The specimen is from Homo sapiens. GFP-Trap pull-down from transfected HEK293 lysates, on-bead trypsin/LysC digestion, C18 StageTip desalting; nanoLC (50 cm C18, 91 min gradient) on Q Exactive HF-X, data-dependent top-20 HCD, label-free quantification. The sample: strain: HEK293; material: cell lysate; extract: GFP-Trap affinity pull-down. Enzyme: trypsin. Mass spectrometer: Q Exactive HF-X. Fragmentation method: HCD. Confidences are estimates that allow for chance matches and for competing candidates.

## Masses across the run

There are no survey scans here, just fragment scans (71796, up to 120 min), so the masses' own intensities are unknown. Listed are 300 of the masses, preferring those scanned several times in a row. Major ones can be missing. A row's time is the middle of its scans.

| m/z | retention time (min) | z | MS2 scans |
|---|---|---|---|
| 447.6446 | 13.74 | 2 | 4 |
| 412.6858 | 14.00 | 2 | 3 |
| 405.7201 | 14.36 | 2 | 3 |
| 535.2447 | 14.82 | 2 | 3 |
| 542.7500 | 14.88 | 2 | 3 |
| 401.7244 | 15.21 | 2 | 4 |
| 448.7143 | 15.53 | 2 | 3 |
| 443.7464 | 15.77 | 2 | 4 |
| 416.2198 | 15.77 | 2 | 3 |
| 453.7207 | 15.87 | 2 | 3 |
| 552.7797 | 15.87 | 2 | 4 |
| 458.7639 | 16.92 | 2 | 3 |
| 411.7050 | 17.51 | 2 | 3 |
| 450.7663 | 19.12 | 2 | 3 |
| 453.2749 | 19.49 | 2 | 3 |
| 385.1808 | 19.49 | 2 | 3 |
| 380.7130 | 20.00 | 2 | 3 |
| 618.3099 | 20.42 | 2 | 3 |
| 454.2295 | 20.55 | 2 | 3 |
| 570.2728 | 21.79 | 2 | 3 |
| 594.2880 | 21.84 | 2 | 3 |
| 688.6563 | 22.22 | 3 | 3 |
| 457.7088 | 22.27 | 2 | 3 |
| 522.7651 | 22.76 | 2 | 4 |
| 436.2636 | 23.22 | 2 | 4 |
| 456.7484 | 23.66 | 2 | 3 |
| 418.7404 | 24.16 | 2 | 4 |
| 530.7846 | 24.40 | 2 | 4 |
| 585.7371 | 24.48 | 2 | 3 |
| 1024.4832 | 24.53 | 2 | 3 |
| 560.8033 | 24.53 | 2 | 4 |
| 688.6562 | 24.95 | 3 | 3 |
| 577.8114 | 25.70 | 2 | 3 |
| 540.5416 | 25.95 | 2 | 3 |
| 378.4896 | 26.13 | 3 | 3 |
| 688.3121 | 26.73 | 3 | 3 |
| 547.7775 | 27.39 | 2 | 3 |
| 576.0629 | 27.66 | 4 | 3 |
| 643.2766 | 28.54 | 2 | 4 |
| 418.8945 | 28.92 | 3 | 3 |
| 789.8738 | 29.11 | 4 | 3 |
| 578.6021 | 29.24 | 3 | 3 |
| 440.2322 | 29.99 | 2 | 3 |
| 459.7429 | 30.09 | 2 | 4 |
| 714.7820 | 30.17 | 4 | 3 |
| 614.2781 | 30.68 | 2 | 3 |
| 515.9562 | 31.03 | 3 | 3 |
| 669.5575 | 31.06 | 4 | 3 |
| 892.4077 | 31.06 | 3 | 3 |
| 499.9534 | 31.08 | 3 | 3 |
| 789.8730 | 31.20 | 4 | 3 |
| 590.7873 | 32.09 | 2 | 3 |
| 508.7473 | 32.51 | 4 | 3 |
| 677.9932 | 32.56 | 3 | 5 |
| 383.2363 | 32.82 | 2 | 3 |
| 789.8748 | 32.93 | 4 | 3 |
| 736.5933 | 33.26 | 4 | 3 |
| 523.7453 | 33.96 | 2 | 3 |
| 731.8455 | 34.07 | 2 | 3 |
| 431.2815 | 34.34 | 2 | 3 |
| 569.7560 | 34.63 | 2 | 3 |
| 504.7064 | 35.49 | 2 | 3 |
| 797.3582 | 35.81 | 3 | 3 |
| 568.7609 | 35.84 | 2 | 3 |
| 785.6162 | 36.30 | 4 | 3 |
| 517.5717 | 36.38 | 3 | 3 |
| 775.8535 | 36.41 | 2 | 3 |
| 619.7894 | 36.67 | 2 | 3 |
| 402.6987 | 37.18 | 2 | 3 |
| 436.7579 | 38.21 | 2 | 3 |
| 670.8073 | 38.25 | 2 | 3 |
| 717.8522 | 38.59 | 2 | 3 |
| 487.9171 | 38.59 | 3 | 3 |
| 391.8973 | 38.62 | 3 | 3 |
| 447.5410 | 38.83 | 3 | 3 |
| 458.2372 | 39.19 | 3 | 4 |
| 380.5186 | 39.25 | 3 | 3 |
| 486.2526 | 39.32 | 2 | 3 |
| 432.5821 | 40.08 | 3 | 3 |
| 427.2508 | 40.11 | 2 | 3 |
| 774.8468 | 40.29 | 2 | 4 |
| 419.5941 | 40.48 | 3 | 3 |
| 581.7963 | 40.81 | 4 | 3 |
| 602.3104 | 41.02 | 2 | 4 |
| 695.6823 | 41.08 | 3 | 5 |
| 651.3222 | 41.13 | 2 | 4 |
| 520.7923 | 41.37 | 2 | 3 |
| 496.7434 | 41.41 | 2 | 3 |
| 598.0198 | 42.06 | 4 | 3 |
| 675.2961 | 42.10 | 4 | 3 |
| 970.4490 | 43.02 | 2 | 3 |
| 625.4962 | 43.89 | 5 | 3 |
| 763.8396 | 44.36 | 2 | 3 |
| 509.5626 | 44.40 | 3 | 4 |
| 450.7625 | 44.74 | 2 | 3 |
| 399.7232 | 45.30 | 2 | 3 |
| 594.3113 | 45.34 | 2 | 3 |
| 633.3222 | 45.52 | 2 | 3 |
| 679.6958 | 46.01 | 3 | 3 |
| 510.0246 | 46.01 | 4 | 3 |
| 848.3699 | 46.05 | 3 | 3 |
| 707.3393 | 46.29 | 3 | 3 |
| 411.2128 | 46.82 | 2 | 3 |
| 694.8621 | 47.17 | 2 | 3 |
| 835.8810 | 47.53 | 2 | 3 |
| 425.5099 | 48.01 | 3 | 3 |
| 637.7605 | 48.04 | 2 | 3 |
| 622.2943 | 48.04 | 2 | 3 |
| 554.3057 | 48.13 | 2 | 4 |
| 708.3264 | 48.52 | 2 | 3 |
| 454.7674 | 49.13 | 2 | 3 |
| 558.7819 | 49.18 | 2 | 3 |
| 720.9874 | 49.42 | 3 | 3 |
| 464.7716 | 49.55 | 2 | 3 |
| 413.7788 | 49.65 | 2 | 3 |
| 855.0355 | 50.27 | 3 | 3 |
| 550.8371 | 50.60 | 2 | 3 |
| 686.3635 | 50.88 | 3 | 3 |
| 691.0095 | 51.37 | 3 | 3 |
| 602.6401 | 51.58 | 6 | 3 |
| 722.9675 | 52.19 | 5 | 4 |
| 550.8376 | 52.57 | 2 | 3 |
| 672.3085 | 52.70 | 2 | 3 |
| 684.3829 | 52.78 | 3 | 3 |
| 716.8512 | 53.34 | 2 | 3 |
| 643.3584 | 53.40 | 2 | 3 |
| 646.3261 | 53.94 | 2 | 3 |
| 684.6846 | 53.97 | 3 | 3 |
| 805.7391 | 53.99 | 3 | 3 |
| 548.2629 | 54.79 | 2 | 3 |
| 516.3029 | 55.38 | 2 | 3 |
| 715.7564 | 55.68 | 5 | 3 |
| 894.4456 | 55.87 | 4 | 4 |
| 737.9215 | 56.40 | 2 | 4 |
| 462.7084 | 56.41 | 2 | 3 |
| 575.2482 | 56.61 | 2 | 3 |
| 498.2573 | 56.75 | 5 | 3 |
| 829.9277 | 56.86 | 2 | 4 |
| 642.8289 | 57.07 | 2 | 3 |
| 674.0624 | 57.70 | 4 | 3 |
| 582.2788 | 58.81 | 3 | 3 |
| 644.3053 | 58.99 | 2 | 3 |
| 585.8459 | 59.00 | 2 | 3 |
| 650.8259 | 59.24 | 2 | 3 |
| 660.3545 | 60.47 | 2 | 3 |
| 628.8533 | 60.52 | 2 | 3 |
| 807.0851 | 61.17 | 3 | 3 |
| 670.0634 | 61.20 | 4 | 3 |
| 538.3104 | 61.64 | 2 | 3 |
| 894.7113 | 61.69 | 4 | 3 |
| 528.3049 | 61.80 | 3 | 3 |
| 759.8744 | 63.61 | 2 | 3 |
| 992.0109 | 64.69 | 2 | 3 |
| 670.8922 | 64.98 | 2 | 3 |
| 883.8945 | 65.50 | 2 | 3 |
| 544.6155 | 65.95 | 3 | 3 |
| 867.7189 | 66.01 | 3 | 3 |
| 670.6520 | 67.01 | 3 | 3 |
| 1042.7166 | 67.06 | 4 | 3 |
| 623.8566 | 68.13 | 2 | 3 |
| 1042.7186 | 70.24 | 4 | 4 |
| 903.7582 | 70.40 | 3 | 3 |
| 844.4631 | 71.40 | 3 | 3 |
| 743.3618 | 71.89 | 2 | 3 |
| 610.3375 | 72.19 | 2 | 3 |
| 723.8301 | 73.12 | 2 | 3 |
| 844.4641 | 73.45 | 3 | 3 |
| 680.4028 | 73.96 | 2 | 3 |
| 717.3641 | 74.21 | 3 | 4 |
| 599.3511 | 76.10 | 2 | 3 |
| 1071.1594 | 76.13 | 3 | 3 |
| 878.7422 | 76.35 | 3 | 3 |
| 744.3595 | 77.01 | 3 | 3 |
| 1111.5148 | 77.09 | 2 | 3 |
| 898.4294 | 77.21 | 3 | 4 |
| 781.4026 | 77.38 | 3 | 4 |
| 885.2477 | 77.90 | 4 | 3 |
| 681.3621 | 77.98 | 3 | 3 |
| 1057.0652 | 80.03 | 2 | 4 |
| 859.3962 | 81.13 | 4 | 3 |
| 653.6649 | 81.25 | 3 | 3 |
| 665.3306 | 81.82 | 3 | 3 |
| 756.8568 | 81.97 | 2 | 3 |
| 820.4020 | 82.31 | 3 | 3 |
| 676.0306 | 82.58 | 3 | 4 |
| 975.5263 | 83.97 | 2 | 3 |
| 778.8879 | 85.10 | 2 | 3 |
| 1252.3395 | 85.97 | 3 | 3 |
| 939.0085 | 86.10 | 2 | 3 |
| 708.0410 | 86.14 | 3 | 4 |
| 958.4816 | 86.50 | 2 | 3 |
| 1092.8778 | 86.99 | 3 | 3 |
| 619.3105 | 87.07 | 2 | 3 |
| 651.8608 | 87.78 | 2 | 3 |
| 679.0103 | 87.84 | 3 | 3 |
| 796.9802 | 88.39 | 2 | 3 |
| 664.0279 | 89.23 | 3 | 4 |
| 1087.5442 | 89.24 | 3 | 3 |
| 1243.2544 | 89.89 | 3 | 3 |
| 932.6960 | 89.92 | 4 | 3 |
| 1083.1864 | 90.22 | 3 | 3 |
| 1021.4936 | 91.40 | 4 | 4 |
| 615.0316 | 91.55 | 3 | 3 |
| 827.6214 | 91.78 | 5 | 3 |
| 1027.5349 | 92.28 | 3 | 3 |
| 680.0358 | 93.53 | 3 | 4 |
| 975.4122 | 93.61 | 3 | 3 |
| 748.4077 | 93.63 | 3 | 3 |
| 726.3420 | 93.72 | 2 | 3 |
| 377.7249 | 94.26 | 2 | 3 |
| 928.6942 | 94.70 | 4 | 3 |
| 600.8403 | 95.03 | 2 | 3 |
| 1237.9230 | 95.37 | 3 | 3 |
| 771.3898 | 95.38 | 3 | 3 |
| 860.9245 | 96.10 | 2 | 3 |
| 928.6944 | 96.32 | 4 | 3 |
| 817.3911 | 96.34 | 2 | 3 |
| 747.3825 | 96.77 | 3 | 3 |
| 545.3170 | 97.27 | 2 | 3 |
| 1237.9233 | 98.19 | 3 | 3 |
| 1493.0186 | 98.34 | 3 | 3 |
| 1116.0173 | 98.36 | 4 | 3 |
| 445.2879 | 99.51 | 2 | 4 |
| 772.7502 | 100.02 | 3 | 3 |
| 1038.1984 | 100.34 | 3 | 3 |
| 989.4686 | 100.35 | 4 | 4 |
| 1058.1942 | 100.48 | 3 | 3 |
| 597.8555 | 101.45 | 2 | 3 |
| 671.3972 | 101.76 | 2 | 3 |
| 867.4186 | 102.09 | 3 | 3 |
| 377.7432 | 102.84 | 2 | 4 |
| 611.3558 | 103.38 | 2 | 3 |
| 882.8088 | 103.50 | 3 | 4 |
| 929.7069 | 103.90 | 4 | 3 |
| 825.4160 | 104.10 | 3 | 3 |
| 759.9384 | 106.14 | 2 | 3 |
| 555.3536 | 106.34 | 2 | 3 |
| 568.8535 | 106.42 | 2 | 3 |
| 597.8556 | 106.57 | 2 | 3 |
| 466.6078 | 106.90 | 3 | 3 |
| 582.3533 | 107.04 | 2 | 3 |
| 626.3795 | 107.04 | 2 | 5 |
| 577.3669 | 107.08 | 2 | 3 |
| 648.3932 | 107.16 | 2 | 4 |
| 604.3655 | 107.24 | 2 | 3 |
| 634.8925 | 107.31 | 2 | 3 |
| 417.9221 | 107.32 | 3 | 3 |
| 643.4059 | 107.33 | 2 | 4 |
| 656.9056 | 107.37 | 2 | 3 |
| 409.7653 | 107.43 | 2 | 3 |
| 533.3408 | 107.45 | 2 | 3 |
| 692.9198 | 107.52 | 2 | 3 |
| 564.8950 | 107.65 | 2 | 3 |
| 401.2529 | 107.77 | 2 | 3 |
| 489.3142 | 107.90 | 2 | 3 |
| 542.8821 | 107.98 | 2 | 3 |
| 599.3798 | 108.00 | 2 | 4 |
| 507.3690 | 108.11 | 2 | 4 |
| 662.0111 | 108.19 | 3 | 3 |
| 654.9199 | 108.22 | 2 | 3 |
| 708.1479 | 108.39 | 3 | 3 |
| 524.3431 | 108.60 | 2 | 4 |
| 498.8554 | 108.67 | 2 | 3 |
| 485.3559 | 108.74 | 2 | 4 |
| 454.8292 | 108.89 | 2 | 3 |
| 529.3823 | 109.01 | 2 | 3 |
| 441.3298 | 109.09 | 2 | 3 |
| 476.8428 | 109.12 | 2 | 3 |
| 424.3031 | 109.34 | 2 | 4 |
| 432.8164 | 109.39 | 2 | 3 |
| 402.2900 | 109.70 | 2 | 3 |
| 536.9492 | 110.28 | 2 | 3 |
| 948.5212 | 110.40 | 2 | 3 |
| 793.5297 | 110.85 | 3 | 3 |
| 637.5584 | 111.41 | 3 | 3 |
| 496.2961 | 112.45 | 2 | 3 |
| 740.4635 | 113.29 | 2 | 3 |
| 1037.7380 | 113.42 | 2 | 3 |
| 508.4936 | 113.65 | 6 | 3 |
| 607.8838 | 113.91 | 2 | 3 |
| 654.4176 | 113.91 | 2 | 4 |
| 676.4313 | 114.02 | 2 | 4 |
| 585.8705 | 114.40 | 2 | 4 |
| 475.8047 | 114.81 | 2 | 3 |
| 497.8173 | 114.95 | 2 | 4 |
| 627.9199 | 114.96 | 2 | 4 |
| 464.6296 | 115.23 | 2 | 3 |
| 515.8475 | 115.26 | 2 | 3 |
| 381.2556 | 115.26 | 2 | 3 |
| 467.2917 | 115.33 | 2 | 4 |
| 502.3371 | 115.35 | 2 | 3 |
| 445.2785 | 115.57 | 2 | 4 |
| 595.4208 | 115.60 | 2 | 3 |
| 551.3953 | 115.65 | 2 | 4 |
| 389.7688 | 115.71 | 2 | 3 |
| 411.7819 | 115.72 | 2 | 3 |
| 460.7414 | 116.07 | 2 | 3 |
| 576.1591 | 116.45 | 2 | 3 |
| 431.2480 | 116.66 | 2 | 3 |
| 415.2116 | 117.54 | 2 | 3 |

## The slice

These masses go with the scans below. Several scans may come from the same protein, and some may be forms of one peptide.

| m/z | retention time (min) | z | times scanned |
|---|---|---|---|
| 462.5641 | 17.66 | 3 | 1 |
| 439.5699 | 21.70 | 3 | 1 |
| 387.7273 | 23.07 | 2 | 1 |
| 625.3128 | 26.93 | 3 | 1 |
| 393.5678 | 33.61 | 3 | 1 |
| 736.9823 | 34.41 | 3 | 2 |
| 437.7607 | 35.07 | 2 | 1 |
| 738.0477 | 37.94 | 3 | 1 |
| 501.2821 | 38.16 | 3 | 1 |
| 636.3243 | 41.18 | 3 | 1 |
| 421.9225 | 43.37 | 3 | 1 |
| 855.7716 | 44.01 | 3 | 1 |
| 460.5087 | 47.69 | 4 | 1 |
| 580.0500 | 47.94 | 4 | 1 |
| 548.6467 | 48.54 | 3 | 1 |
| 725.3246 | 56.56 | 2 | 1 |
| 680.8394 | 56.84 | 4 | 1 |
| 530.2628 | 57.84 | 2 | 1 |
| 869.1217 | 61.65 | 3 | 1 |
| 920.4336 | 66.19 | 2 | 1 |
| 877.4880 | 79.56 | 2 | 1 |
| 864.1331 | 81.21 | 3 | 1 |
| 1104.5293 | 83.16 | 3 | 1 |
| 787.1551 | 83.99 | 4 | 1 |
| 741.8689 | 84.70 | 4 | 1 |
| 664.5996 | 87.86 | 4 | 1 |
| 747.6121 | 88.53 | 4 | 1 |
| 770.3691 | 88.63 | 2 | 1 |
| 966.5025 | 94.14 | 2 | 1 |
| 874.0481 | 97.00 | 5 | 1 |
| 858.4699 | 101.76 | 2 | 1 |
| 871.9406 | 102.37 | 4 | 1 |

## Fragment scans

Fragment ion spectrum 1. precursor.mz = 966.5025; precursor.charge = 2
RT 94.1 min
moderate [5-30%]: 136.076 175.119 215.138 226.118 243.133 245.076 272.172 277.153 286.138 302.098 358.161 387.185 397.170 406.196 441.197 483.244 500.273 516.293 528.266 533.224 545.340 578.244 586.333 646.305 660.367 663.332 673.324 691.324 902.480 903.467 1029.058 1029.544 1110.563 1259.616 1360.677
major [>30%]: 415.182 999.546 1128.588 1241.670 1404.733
Candidates:
  IGDELYLEPLEDGLSLR - 99%
Assignments: imm. Y 136.08, y1 175.12, internal-EL-CO 215.14, internal-EL 243.13, internal-DE 245.08, internal-LY 277.15, b3 286.14, internal-GDE 302.10, internal-DEL 358.16, a4 387.19, b4-H2O 397.17, internal-ELY 406.20, b4 415.18, y9^2 500.27, b5 528.27, y5 545.34, y6 660.37, a6 663.33, b6-H2O 673.32, b6 691.32, y9 999.55, y10 1128.59, y11 1241.67, y12 1404.73

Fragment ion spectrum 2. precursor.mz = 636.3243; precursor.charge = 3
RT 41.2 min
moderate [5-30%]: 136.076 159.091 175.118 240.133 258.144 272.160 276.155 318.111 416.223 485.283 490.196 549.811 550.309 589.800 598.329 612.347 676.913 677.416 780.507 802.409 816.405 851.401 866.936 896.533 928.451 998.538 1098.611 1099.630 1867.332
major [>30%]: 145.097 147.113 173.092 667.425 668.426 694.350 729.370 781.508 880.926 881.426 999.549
Candidates:
  VVRGEGMPQYRNPFEK - 90%
Assignments: imm. Y 136.08, y1 147.11, y2-H2O 258.14, y2 276.16, internal-EGM 318.11, y9^2 589.80, b6 598.33, b12^2 694.35, b7 729.37, b14^2 816.41, b15^2 880.93, b15^2 isotope 881.43
Further peaks fit a co-eluting peptide: TAVCDIPPRGLK (2+, m/z 635.35): b2 173.09, b3 272.16, b5 490.20, y6 667.43, y7 780.51, y9 998.54

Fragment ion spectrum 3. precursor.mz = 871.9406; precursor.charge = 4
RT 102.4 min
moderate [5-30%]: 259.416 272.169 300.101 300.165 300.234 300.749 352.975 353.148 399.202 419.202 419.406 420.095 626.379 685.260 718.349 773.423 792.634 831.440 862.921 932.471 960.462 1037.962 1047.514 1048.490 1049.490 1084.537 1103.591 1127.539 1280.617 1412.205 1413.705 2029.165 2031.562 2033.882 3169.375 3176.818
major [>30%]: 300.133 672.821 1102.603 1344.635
Candidates:
  AAIYDKYKEFAIPEEEAEWVGLTLEEAIEK - 60%
Assignments: y6 718.35, y7 831.44, y8 932.47, b18^2 1049.49, y19-NH3^2 1084.54, y10 1102.60, y24^2 1412.21, b12 1413.71

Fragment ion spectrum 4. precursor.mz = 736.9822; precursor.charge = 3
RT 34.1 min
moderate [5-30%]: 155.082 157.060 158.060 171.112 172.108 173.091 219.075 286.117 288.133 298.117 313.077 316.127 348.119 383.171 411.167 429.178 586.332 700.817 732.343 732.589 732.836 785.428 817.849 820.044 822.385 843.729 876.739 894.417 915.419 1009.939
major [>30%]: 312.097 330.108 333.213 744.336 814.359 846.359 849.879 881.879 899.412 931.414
Candidates: not identified

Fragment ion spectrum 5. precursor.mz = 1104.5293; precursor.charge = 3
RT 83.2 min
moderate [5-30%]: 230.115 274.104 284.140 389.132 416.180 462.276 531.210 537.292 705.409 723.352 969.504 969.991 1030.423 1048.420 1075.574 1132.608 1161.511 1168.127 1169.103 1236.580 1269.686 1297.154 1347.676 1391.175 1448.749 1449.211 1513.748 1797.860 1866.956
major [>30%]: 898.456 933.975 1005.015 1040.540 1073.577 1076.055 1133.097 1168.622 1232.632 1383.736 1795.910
Candidates:
  AASGEDSTEEALAAAAAPWEGGPVPGVDRSPFAK - 99%
Assignments: b3 230.12, internal-SGE 274.10, internal-PW 284.14, internal-SGED 389.13, b5 416.18, y4 462.28, b6 531.21, y10^2 537.29, y6 705.41, y17^2 898.46, y18^2 933.98, y19^2 969.50, y20^2 1005.02, y21^2 1040.54, b11 1048.42, y10 1073.58, y22^2 1076.06, y23^2 1132.61, b12 1161.51, y24^2 1168.13, y24^2 isotope 1168.62, y25^2 1232.63, y12 1269.69, y26^2 1297.15, y27^2 1347.68, y14 1383.74, y28^2 1391.18, y17 1795.91, y18 1866.96

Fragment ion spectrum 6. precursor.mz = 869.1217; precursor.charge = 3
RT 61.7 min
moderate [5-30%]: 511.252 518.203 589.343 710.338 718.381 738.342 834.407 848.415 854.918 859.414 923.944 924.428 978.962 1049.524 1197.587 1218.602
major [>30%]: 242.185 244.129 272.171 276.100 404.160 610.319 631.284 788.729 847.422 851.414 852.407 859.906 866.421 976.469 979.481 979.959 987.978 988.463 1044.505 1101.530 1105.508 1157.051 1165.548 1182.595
Candidates:
  LKPGDQLVSVNKESMIGVSFEEAK - 60%
Assignments: b2 242.19, y6 710.34, y22^3 788.73, y15^2 834.41, y8-H2O 848.42, y8 866.42, y22^2 1182.60, y11 1197.59
Further peaks fit a co-eluting peptide: M[Oxidation]QQNIQELEEQLEEEESARQK (3+, m/z 869.07): b2 276.10, b3 404.16, b4 518.20, y5 589.34, b5 631.28, y6 718.38, y7 847.42, y8 976.47, y9 1105.51, y10 1218.60

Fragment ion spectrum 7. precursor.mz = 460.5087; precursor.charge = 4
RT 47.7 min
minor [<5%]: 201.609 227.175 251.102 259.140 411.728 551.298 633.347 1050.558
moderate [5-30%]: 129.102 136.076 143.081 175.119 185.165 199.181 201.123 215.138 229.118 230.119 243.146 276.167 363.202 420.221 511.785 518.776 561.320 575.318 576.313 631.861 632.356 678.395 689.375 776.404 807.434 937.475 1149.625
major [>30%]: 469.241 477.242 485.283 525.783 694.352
Candidates:
  LDKSQIHDIVLVGGSTR picked at isotope +1 - 90%
Assignments: y1 175.12, a2 201.12, y4-H2O^2 201.61, b2 229.12, y5-H2O^2 230.12, y2-NH3 259.14, y2 276.17, y3 363.20, b7^2 411.73, y4 420.22, b8^2 469.24, y5 477.24, b9^2 525.78, b10^2 575.32, y6 576.31, b11^2 631.86, y13-NH3^2 689.38, b8 937.48, b9 1050.56, b10 1149.63

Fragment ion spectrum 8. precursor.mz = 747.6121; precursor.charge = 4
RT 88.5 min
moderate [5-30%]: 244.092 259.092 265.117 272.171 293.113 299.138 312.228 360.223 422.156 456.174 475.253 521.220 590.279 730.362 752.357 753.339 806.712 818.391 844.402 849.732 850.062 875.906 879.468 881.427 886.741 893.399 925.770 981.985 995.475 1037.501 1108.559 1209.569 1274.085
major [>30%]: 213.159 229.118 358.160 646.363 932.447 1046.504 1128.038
Candidates:
  LVVEEYYEVLDHCSSILNKYDDNVK - 99%
Assignments: b2 213.16, internal-VE 229.12, internal-EE 259.09, internal-EY-CO 265.12, internal-EY 293.11, b3 312.23, internal-VEE 358.16, y3 360.22, internal-EEY 422.16, internal-EYY 456.17, y4 475.25, internal-VEEY 521.22, y5 590.28, y19^3 752.36, y6 753.34, y20^3 806.71, y14^2 818.39, y21^3 849.73, y21^3 isotope 850.06, y15^2 875.91, y7 881.43, y23^3 925.77, y16^2 932.45, y17^2 981.99, y8 995.48, y18-H2O^2 1037.50, y18^2 1046.50, y9 1108.56, y19^2 1128.04, y20^2 1209.57, y21^2 1274.09

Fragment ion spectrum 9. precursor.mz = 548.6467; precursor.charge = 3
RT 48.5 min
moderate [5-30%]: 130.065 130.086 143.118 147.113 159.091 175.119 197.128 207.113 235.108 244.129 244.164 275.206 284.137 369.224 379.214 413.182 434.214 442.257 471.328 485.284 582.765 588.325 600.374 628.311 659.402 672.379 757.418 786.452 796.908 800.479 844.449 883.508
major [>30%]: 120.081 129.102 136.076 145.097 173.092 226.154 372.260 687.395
Candidates:
  RVQFGVLSPDELKR - 90%
Assignments: b2-NH3^2 120.08, y1 175.12, y6^2 379.21, b5 588.33, a6 659.40, b6 687.40, y6 757.42, b7 800.48, y7 844.45
Further peaks fit a co-eluting peptide: TAAYGHFGRDSFPWEVPKK (4+, m/z 549.03): y1 147.11, b2 173.09, b3 244.13, y2 275.21, y3 372.26, y4 471.33, y5 600.37, y6 786.45, y7 883.51

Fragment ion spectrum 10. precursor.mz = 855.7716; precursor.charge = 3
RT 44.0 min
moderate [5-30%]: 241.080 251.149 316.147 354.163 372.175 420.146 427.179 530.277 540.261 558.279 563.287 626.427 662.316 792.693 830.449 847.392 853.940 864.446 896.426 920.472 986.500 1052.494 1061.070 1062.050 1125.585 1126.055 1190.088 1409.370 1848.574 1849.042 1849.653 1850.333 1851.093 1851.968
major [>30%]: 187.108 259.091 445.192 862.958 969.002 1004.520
Candidates:
  SVEEIAPDPSEAKRPEPPSTSTLK - 90%
Assignments: b2 187.11, internal-EE-H2O 241.08, internal-EE 259.09, b3 316.15, internal-EEI-H2O 354.16, internal-EEI 372.18, b4-H2O 427.18, b4 445.19, b5-H2O 540.26, b5 558.28, y8 830.45, y16^2 862.96, y17^2 920.47, y18^2 969.00, y19^2 1004.52, y20^2 1061.07, y21^2 1125.59, y22^2 1190.09

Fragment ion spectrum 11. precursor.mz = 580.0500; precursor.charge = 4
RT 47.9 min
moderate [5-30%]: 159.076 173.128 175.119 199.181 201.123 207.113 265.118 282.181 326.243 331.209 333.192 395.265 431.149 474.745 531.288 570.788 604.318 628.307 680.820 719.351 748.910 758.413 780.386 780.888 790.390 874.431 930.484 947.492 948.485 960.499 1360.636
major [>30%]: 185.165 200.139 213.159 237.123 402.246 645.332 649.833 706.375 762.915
Candidates:
  AKPDFKELTVSNNDINEAGVR - 90%
Assignments: y1 175.12, b2 200.14, y3 331.21, y4 402.25, internal-SNND 431.15, y5 531.29, y6-NH3 628.31, y6 645.33, y7 758.41, b14^2 780.39, b14^2 isotope 780.89

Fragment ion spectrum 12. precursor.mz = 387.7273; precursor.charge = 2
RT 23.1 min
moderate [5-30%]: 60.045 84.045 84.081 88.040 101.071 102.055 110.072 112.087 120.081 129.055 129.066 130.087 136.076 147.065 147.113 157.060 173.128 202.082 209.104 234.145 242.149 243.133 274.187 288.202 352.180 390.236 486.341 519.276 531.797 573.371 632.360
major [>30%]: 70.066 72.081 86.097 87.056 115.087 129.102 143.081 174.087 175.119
Candidates:
  NSSVIVR - 98%
Assignments: imm. S 60.05, imm. V 72.08, imm. L/I 86.10, a1 87.06, imm. R-NH3 112.09, a2 174.09, y1 175.12, b2 202.08, y2 274.19, y4 486.34, y5 573.37

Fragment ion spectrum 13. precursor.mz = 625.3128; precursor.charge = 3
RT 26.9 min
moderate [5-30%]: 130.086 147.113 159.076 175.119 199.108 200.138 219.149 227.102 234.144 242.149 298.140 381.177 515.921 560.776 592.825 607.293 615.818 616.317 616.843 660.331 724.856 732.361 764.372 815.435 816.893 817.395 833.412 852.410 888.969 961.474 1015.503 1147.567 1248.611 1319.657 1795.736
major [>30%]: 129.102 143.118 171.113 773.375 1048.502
Candidates:
  AVASPEATVSQTDENKAR - 99%
Assignments: a2 143.12, internal-AS 159.08, b2 171.11, y1 175.12, internal-PE-CO 199.11, internal-KA 200.14, internal-PE 227.10, b3 242.15, internal-PEA 298.14, y12^2 660.33, y13^2 724.86, y6 732.36, y14-H2O^2 764.37, y14^2 773.38, y15^2 816.89, y15^2 isotope 817.40, y7 833.41, y16^2 852.41, y8 961.47, y9 1048.50, y10 1147.57, y11 1248.61, y12 1319.66

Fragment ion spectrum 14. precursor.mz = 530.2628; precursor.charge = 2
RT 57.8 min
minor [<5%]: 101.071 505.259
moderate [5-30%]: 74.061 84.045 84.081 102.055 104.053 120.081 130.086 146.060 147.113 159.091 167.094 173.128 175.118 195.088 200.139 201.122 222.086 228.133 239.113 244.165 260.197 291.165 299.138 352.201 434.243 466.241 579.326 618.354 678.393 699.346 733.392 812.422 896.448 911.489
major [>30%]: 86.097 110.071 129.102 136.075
Candidates:
  YYDAIACLK - 99%
Assignments: imm. K-NH3 84.08, imm. L/I 86.10, y1-H2O 129.10, y1-NH3 130.09, imm. Y 136.08, y1 147.11, y2 260.20, a2 299.14, y4 434.24, y7 733.39, y8 896.45

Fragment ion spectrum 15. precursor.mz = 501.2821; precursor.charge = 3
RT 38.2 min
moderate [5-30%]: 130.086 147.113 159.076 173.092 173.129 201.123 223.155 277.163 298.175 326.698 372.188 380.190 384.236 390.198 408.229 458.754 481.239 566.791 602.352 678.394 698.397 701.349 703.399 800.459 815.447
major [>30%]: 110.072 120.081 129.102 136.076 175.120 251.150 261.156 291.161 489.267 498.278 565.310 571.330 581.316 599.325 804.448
Candidates:
  RAGVNTVTTLVENK - 99%
Assignments: y1-H2O 129.10, y1-NH3 130.09, y1 147.11, internal-TV-CO 173.13, internal-TV 201.12, y2 261.16, b6-H2O^2 291.16, y3-H2O 372.19, b4 384.24, y3 390.20, y4 489.27, b5 498.28, a6 571.33, b6-H2O 581.32, b6 599.33, y5 602.35, b7 698.40, y6 703.40, y7 804.45

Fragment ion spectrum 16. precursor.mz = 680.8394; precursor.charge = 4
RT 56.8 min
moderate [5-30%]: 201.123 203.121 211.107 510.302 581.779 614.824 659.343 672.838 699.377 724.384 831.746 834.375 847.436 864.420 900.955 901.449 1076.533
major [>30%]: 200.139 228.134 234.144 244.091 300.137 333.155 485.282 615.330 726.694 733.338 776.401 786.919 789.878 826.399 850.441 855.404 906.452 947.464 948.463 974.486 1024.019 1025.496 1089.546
Candidates:
  LNESVMVFTKDQTEKEIDEIHSK - 90%
Assignments: a2 200.14, b2-NH3 211.11, b2 228.13, y2 234.14, y18^3 726.69, y21^3 831.75, y15^2 900.96, y16^2 974.49, y17^2 1024.02, y18^2 1089.55

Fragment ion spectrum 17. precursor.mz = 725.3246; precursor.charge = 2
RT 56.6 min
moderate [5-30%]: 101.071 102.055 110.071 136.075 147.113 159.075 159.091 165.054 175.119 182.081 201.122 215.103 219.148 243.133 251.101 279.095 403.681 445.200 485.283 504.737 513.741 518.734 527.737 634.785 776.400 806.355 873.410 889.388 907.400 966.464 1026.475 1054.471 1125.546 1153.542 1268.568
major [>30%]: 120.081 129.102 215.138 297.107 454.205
Candidates:
  HRFSYDTFVDY - 99%
Assignments: imm. H 110.07, imm. F 120.08, imm. Y 136.08, y1 182.08, internal-VD 215.10, internal-SY 251.10, y2-H2O 279.10, y2 297.11, b6^2 403.68, b7-H2O^2 445.20, b7^2 454.21, b8-H2O^2 518.73, b8^2 527.74, b10^2 634.79, b6 806.36, b7-H2O 889.39, b7 907.40, a8 1026.48, b8 1054.47, a9 1125.55, b9 1153.54, b10 1268.57

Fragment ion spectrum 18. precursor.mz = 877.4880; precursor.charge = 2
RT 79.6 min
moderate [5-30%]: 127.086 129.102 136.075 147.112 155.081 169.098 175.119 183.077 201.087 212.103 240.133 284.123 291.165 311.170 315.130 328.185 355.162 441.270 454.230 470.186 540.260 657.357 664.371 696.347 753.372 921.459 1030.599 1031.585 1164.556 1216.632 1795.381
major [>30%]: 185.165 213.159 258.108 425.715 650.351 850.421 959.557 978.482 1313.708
Candidates:
  LVLDPGEAPLVPVYSGK - 99%
Assignments: internal-PG-CO 127.09, y1-H2O 129.10, imm. Y 136.08, y1 147.11, internal-PG 155.08, internal-AP 169.10, internal-EA-H2O 183.08, a2 185.17, internal-EA 201.09, b2 213.16, internal-GEA 258.11, internal-PGE 284.12, y3 291.17, internal-VLD 328.19, internal-PGEA 355.16, b4 441.27, y4 454.23, y6 650.35, y13^2 657.36, y9 959.56, y10 1030.60, y13 1313.71

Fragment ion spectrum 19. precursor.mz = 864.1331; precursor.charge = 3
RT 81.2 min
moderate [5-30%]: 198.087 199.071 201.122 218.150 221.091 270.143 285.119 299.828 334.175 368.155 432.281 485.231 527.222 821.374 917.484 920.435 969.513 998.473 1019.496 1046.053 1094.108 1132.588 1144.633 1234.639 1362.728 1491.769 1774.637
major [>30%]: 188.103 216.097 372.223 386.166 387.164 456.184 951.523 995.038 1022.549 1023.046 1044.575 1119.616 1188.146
Candidates:
  NTSTVVSPSLLEKDPAFQMITIAK - 99%
Assignments: a2 188.10, b2-H2O 198.09, b2-NH3 199.07, y2-NH3 201.12, b2 216.10, y2 218.15, b3-H2O 285.12, b4-H2O 386.17, y4 432.28, b5-H2O 485.23, y8 951.52, y18^2 995.04, y19^2 1044.58, y20^2 1094.11, y10 1119.62, y21^2 1144.63, y22^2 1188.15, y11 1234.64, y12 1362.73, y13 1491.77

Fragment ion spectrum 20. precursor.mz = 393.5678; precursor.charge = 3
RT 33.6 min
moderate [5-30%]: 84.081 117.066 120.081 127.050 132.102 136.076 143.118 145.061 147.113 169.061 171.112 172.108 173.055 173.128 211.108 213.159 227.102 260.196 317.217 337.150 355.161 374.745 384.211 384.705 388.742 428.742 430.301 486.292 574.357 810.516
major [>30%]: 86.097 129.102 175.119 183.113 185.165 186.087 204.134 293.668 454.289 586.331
Candidates:
  GDVPTKRPPVL - 80%
Assignments: imm. K-NH3 84.08, imm. L/I 86.10, y1 132.10, a2 145.06, b2 173.06, y2-H2O 213.16, y8^2 454.29, y7 810.52

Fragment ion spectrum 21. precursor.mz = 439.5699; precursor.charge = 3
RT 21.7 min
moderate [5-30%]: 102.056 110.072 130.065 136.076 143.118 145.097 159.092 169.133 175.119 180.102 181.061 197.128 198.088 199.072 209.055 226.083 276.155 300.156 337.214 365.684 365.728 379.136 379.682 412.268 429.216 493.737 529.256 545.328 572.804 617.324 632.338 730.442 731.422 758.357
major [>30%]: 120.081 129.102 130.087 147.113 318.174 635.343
Candidates:
  ATYREHVEAIK - 99%
Assignments: imm. E 102.06, imm. H 110.07, y1-H2O 129.10, y1-NH3 130.09, imm. Y 136.08, a2 145.10, y1 147.11, internal-VEA 300.16, b6^2 379.68, b7^2 429.22, b8^2 493.74, b9^2 529.26, y9^2 572.80, b6 758.36

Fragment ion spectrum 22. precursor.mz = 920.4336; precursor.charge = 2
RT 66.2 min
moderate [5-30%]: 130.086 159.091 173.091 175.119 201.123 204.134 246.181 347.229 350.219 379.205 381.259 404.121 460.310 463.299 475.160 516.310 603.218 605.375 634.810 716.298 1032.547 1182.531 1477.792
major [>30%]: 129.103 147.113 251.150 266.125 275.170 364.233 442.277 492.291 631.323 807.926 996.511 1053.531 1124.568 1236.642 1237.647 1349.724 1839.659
Candidates:
  DCGGAAQLAGPAAEADPLGR - 90%
Assignments: y1 175.12, b5 404.12, y4 442.28, b6 475.16, b7 603.22, b8 716.30, y10 996.51, y11 1053.53, y12 1124.57, y13 1237.65
Further peaks fit a co-eluting peptide: LLHQLGFSDEQILTVK (2+, m/z 921.01): y1 147.11, y2 246.18, y3 347.23, b3 364.23, y4 460.31, b4 492.29, b5 605.38, y11 1236.64, y12 1349.72, y13 1477.79

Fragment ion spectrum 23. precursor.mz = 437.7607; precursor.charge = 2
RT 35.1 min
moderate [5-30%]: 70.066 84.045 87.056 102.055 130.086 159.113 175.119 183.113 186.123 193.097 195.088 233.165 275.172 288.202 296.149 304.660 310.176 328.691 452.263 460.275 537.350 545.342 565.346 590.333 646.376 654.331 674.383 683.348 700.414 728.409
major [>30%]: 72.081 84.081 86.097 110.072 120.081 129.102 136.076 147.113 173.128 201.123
Candidates:
  [Gln->pyro-Glu]-QRAILYK - 90%
Assignments: a1 84.05, imm. K-NH3 84.08, imm. L/I 86.10, y1-H2O 129.10, y1-NH3 130.09, imm. Y 136.08, y1 147.11, y2 310.18, b4 452.26, a5 537.35, b5 565.35, a6 700.41, b6 728.41

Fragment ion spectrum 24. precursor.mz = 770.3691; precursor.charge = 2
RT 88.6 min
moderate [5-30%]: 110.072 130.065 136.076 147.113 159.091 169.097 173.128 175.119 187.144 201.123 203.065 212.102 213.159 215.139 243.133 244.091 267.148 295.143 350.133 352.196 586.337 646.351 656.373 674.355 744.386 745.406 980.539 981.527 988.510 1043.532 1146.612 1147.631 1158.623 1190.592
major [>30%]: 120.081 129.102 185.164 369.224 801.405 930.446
Candidates:
  SDFFLEGPFMPPR - 99%
Assignments: imm. F 120.08, y1 175.12, b2 203.07, internal-LE-CO 215.14, internal-LE 243.13, internal-FF-CO 267.15, internal-FF 295.14, b3 350.13, y3-NH3 352.20, y3 369.22, y6 744.39, y7 801.41, y8 930.45, y9 1043.53, y10 1190.59

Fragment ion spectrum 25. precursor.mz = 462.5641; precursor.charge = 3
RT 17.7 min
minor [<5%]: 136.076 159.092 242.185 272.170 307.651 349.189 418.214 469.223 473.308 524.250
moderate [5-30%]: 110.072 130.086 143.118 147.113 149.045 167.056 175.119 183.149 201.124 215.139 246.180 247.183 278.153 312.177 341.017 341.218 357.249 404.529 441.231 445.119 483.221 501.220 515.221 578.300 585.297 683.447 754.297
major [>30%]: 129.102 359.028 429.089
Candidates:
  RRGEDM[Oxidation]MHPLK - 45%
  RRGEDMM[Oxidation]HPLK - 40%
Localization is not certain.
Assignments (top candidate): imm. H 110.07, y1-H2O 129.10, y1-NH3 130.09, y1 147.11, y2-H2O 242.19, b5^2 307.65, y3 357.25, precursor-CH4SO^3 441.23, b8^2 515.22

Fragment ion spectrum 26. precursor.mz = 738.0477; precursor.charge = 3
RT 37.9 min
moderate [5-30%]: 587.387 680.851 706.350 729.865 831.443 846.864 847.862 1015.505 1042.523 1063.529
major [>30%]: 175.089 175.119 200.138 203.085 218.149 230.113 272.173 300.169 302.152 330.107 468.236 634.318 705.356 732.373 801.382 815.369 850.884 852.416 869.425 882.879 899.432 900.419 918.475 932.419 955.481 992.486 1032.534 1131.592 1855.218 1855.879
Candidates:
  KTCTTVAFTQVNSEDKGALAK - 99%
Assignments: y2-H2O 200.14, y2 218.15, b9-H2O^2 468.24, y6 587.39, b6 634.32, y13^2 680.85, b7 705.36, precursor-NH3^3 732.37, y8 831.44, b8 852.42, y9 918.48, y10-NH3 1015.51, y10 1032.53, y20^2 1042.52, b10-H2O 1063.53, y11 1131.59

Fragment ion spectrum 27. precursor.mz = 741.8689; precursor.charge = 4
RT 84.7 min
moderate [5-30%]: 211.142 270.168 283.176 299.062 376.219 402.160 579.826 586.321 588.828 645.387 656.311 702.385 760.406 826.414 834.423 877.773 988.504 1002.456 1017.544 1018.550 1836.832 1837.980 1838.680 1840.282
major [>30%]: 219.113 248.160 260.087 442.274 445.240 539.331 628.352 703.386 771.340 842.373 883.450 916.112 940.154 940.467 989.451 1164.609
Candidates:
  FADTRPWDPLNDMIQFEKDGVIQTK - 99%
Assignments: b2 219.11, y2 248.16, y3 376.22, y6-NH3 628.35, y6 645.39, y12^2 703.39, y7 760.41, b13-H2O^2 771.34, y14^2 826.41, y22^3 877.77, y15^2 883.45, y23^3 916.11, y17^2 988.50, b8 989.45, y9 1017.54, y9 isotope 1018.55, y10 1164.61

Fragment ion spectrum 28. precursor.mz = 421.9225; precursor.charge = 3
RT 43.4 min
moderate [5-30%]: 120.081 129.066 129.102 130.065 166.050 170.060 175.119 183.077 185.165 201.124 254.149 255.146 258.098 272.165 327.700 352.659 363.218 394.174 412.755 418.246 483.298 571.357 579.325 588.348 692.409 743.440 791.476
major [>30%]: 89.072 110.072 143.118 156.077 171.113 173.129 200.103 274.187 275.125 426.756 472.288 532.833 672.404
Candidates:
  AQVLPPLRDVR - 99%
Assignments: y1 175.12, b2-NH3 183.08, b2 200.10, y2 274.19, y7-NH3^2 418.25, y7^2 426.76, y8^2 483.30, y9^2 532.83, internal-PPLRD 579.33, b6-H2O 588.35
Further peaks fit a co-eluting peptide: VATVSLPR (2+, m/z 421.76): b2 171.11, y4 472.29, y5 571.36, y6 672.40, y7 743.44

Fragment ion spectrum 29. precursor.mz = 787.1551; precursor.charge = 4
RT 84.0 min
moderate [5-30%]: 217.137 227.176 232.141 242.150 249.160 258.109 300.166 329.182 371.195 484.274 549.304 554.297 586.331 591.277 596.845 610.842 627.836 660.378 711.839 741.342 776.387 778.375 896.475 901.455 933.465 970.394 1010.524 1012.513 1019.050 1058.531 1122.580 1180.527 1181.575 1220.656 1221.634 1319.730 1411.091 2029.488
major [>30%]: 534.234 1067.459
Candidates:
  VLGGINRNEGPLVYIQEIIPGGDCYKDGR - 90%
Assignments: internal-II 227.18, y2 232.14, internal-IQ 242.15, internal-QE 258.11, internal-IQE 371.20, internal-IQEI 484.27, y10^2 534.23, b11^2 554.30, b12^2 610.84, b13^2 660.38, y13^2 711.84, y6 741.34, y9 970.39, b10 1010.52, y10 1067.46, y11 1180.53, b12 1220.66, b13 1319.73

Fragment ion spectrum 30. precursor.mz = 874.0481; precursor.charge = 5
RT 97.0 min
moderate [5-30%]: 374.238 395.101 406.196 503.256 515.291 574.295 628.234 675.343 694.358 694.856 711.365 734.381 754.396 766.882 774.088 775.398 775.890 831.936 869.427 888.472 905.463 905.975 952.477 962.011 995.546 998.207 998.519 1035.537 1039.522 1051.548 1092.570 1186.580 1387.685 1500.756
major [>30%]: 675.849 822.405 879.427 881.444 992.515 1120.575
Candidates:
  NQDATVYVGGLDEKVSEPLLWELFLQAGPVVNTHMPKDR - 60%
Assignments: y4 515.29, y12^2 675.85, y13^2 711.37, y14-NH3^2 766.88, y14^2 775.40, y15^2 831.94, y16^2 905.46, y17^2 962.01
Further peaks fit a co-eluting peptide: ELYIDPSKVDNLLQLGFTAQEAR (3+, m/z 874.12): b3 406.20, y4 503.26, y5 574.30, y7 822.41, y8 879.43, y9 992.52, y10 1120.58

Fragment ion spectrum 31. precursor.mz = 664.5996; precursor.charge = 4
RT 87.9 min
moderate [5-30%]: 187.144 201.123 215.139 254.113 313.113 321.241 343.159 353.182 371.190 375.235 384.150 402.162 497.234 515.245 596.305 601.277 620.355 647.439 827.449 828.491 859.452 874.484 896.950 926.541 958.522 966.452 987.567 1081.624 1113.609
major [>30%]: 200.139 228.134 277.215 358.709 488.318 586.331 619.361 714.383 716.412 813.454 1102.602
Candidates:
  LKDEDLLPSKYFEVDFPMIVTR - 90%
Assignments: y6^2 358.71, y3 375.24, y4 488.32, b5 601.28, y5 619.36, y6 716.41, b7 827.45, b15^2 896.95
Further peaks fit a co-eluting peptide: NLDLDSIIAEVK (2+, m/z 665.37): b2 228.13, b3 343.16, y8 874.48, y9 987.57, y10 1102.60

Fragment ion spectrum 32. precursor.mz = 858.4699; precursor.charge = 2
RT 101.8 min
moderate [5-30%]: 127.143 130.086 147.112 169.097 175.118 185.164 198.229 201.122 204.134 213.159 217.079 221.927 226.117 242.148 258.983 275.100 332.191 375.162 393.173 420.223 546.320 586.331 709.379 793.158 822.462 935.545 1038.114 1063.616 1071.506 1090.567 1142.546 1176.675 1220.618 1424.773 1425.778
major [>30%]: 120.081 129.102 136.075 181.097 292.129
Candidates:
  YQTFLQLLYTLQGK - 99%
Assignments: imm. F 120.08, y1-H2O 129.10, y1-NH3 130.09, imm. Y 136.08, y1 147.11, y2 204.13, internal-LQ 242.15, b2-NH3 275.10, b2 292.13, y3 332.19, b3-H2O 375.16, b3 393.17, y5 546.32, y6 709.38, y7 822.46, y8 935.55, y9 1063.62, y10 1176.68

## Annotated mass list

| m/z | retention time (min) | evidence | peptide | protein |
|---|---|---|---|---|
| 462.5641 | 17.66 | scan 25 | RRGEDM[Oxidation]MHPLK (site uncertain) | DNAJA2 |
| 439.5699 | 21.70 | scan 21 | ATYREHVEAIK | ZWINT |
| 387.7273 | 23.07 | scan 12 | NSSVIVR | RBBP6 (or a close relative) |
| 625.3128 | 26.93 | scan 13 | AVASPEATVSQTDENKAR | WASHC2A (or a close relative) |
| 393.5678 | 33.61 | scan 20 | GDVPTKRPPVL (uncertain) | RPL7A, if the peptide is right |
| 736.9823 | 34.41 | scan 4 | no label | - |
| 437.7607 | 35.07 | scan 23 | [Gln->pyro-Glu]-QRAILYK | RPL7A |
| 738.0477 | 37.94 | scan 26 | KTCTTVAFTQVNSEDKGALAK | RPL7A |
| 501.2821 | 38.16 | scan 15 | RAGVNTVTTLVENK | RPL7A |
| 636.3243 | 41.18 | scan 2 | VVRGEGMPQYRNPFEK | DNAJA2 |
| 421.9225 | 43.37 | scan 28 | AQVLPPLRDVR | RIC8A |
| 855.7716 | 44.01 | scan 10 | SVEEIAPDPSEAKRPEPPSTSTLK | RAD18 |
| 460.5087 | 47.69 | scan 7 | LDKSQIHDIVLVGGSTR picked at isotope +1 | HSPA8 |
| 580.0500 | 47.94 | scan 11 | AKPDFKELTVSNNDINEAGVR | RNH1 |
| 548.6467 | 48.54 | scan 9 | RVQFGVLSPDELKR | POLR2A |
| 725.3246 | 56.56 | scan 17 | HRFSYDTFVDY | RNF114 |
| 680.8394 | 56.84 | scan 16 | LNESVMVFTKDQTEKEIDEIHSK | RAD18 |
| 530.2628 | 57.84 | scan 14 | YYDAIACLK | AIP |
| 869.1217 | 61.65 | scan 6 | LKPGDQLVSVNKESMIGVSFEEAK (uncertain) | STXBP4, if the peptide is right |
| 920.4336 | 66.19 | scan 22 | DCGGAAQLAGPAAEADPLGR | RNF114 |
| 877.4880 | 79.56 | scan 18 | LVLDPGEAPLVPVYSGK | NFATC2IP |
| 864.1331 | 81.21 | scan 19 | NTSTVVSPSLLEKDPAFQMITIAK | STXBP4 |
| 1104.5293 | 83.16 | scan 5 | AASGEDSTEEALAAAAAPWEGGPVPGVDRSPFAK | WASHC2A |
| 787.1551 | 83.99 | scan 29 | VLGGINRNEGPLVYIQEIIPGGDCYKDGR | STXBP4 |
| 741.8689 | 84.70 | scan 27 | FADTRPWDPLNDMIQFEKDGVIQTK | OSBPL8 |
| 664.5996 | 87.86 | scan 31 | LKDEDLLPSKYFEVDFPMIVTR | LCMT1 |
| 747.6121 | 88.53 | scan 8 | LVVEEYYEVLDHCSSILNKYDDNVK | AIP |
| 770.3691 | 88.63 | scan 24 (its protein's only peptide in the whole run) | SDFFLEGPFMPPR | EIF4G2 (rests on one peptide) |
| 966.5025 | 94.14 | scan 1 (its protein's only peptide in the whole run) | IGDELYLEPLEDGLSLR | RAD9A (rests on one peptide) |
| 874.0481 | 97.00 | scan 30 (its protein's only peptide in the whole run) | NQDATVYVGGLDEKVSEPLLWELFLQAGPVVNTHMPKDR (uncertain) | SF3B4, if the peptide is right (rests on one peptide) |
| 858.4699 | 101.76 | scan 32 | YQTFLQLLYTLQGK | ZWINT |
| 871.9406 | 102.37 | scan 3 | AAIYDKYKEFAIPEEEAEWVGLTLEEAIEK (uncertain) | MRPL28, if the peptide is right |

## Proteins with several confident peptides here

- Scans 2 and 25: 2 peptides of DnaJ homolog subfamily A member 2 (DNAJA2, O60884). These scans cover residues 111-121 and 311-326 of its 412 residues.
- Scans 5 and 13: 2 peptides of WASH complex subunit 2A (WASHC2A, Q641Q2). These scans cover residues 495-512 and 1085-1118 of its 1341 residues. 1 of the peptides could also come from a close relative.
- Scans 8 and 14: 2 peptides of AH receptor-interacting protein (AIP, O00170). These scans cover residues 202-210 and 242-266 of its 330 residues.
- Scans 10 and 16: 2 peptides of E3 ubiquitin-protein ligase RAD18 (RAD18, Q9NS91). These scans cover residues 174-197 and 319-341 of its 495 residues.
- Scans 15, 23 and 26: 3 peptides of Large ribosomal subunit protein eL8 (RPL7A, P62424). These scans cover residues 66-72, 137-150 and 197-217 of its 266 residues. Scan 20 may belong here too.
- Scans 17 and 22: 2 peptides of E3 ubiquitin-protein ligase RNF114 (RNF114, Q9Y508). These scans cover residues 7-26 and 199-209 of its 228 residues.
- Scans 19 and 29: 2 peptides of Syntaxin-binding protein 4 (STXBP4, Q6ZWJ1). These scans cover residues 4-27 and 35-63 of its 553 residues. Scan 6 may belong here too.
- Scans 21 and 32: 2 peptides of Outer kinetochore KNL1 complex subunit ZWINT (ZWINT, O95229). These scans cover residues 101-111 and 209-222 of its 277 residues.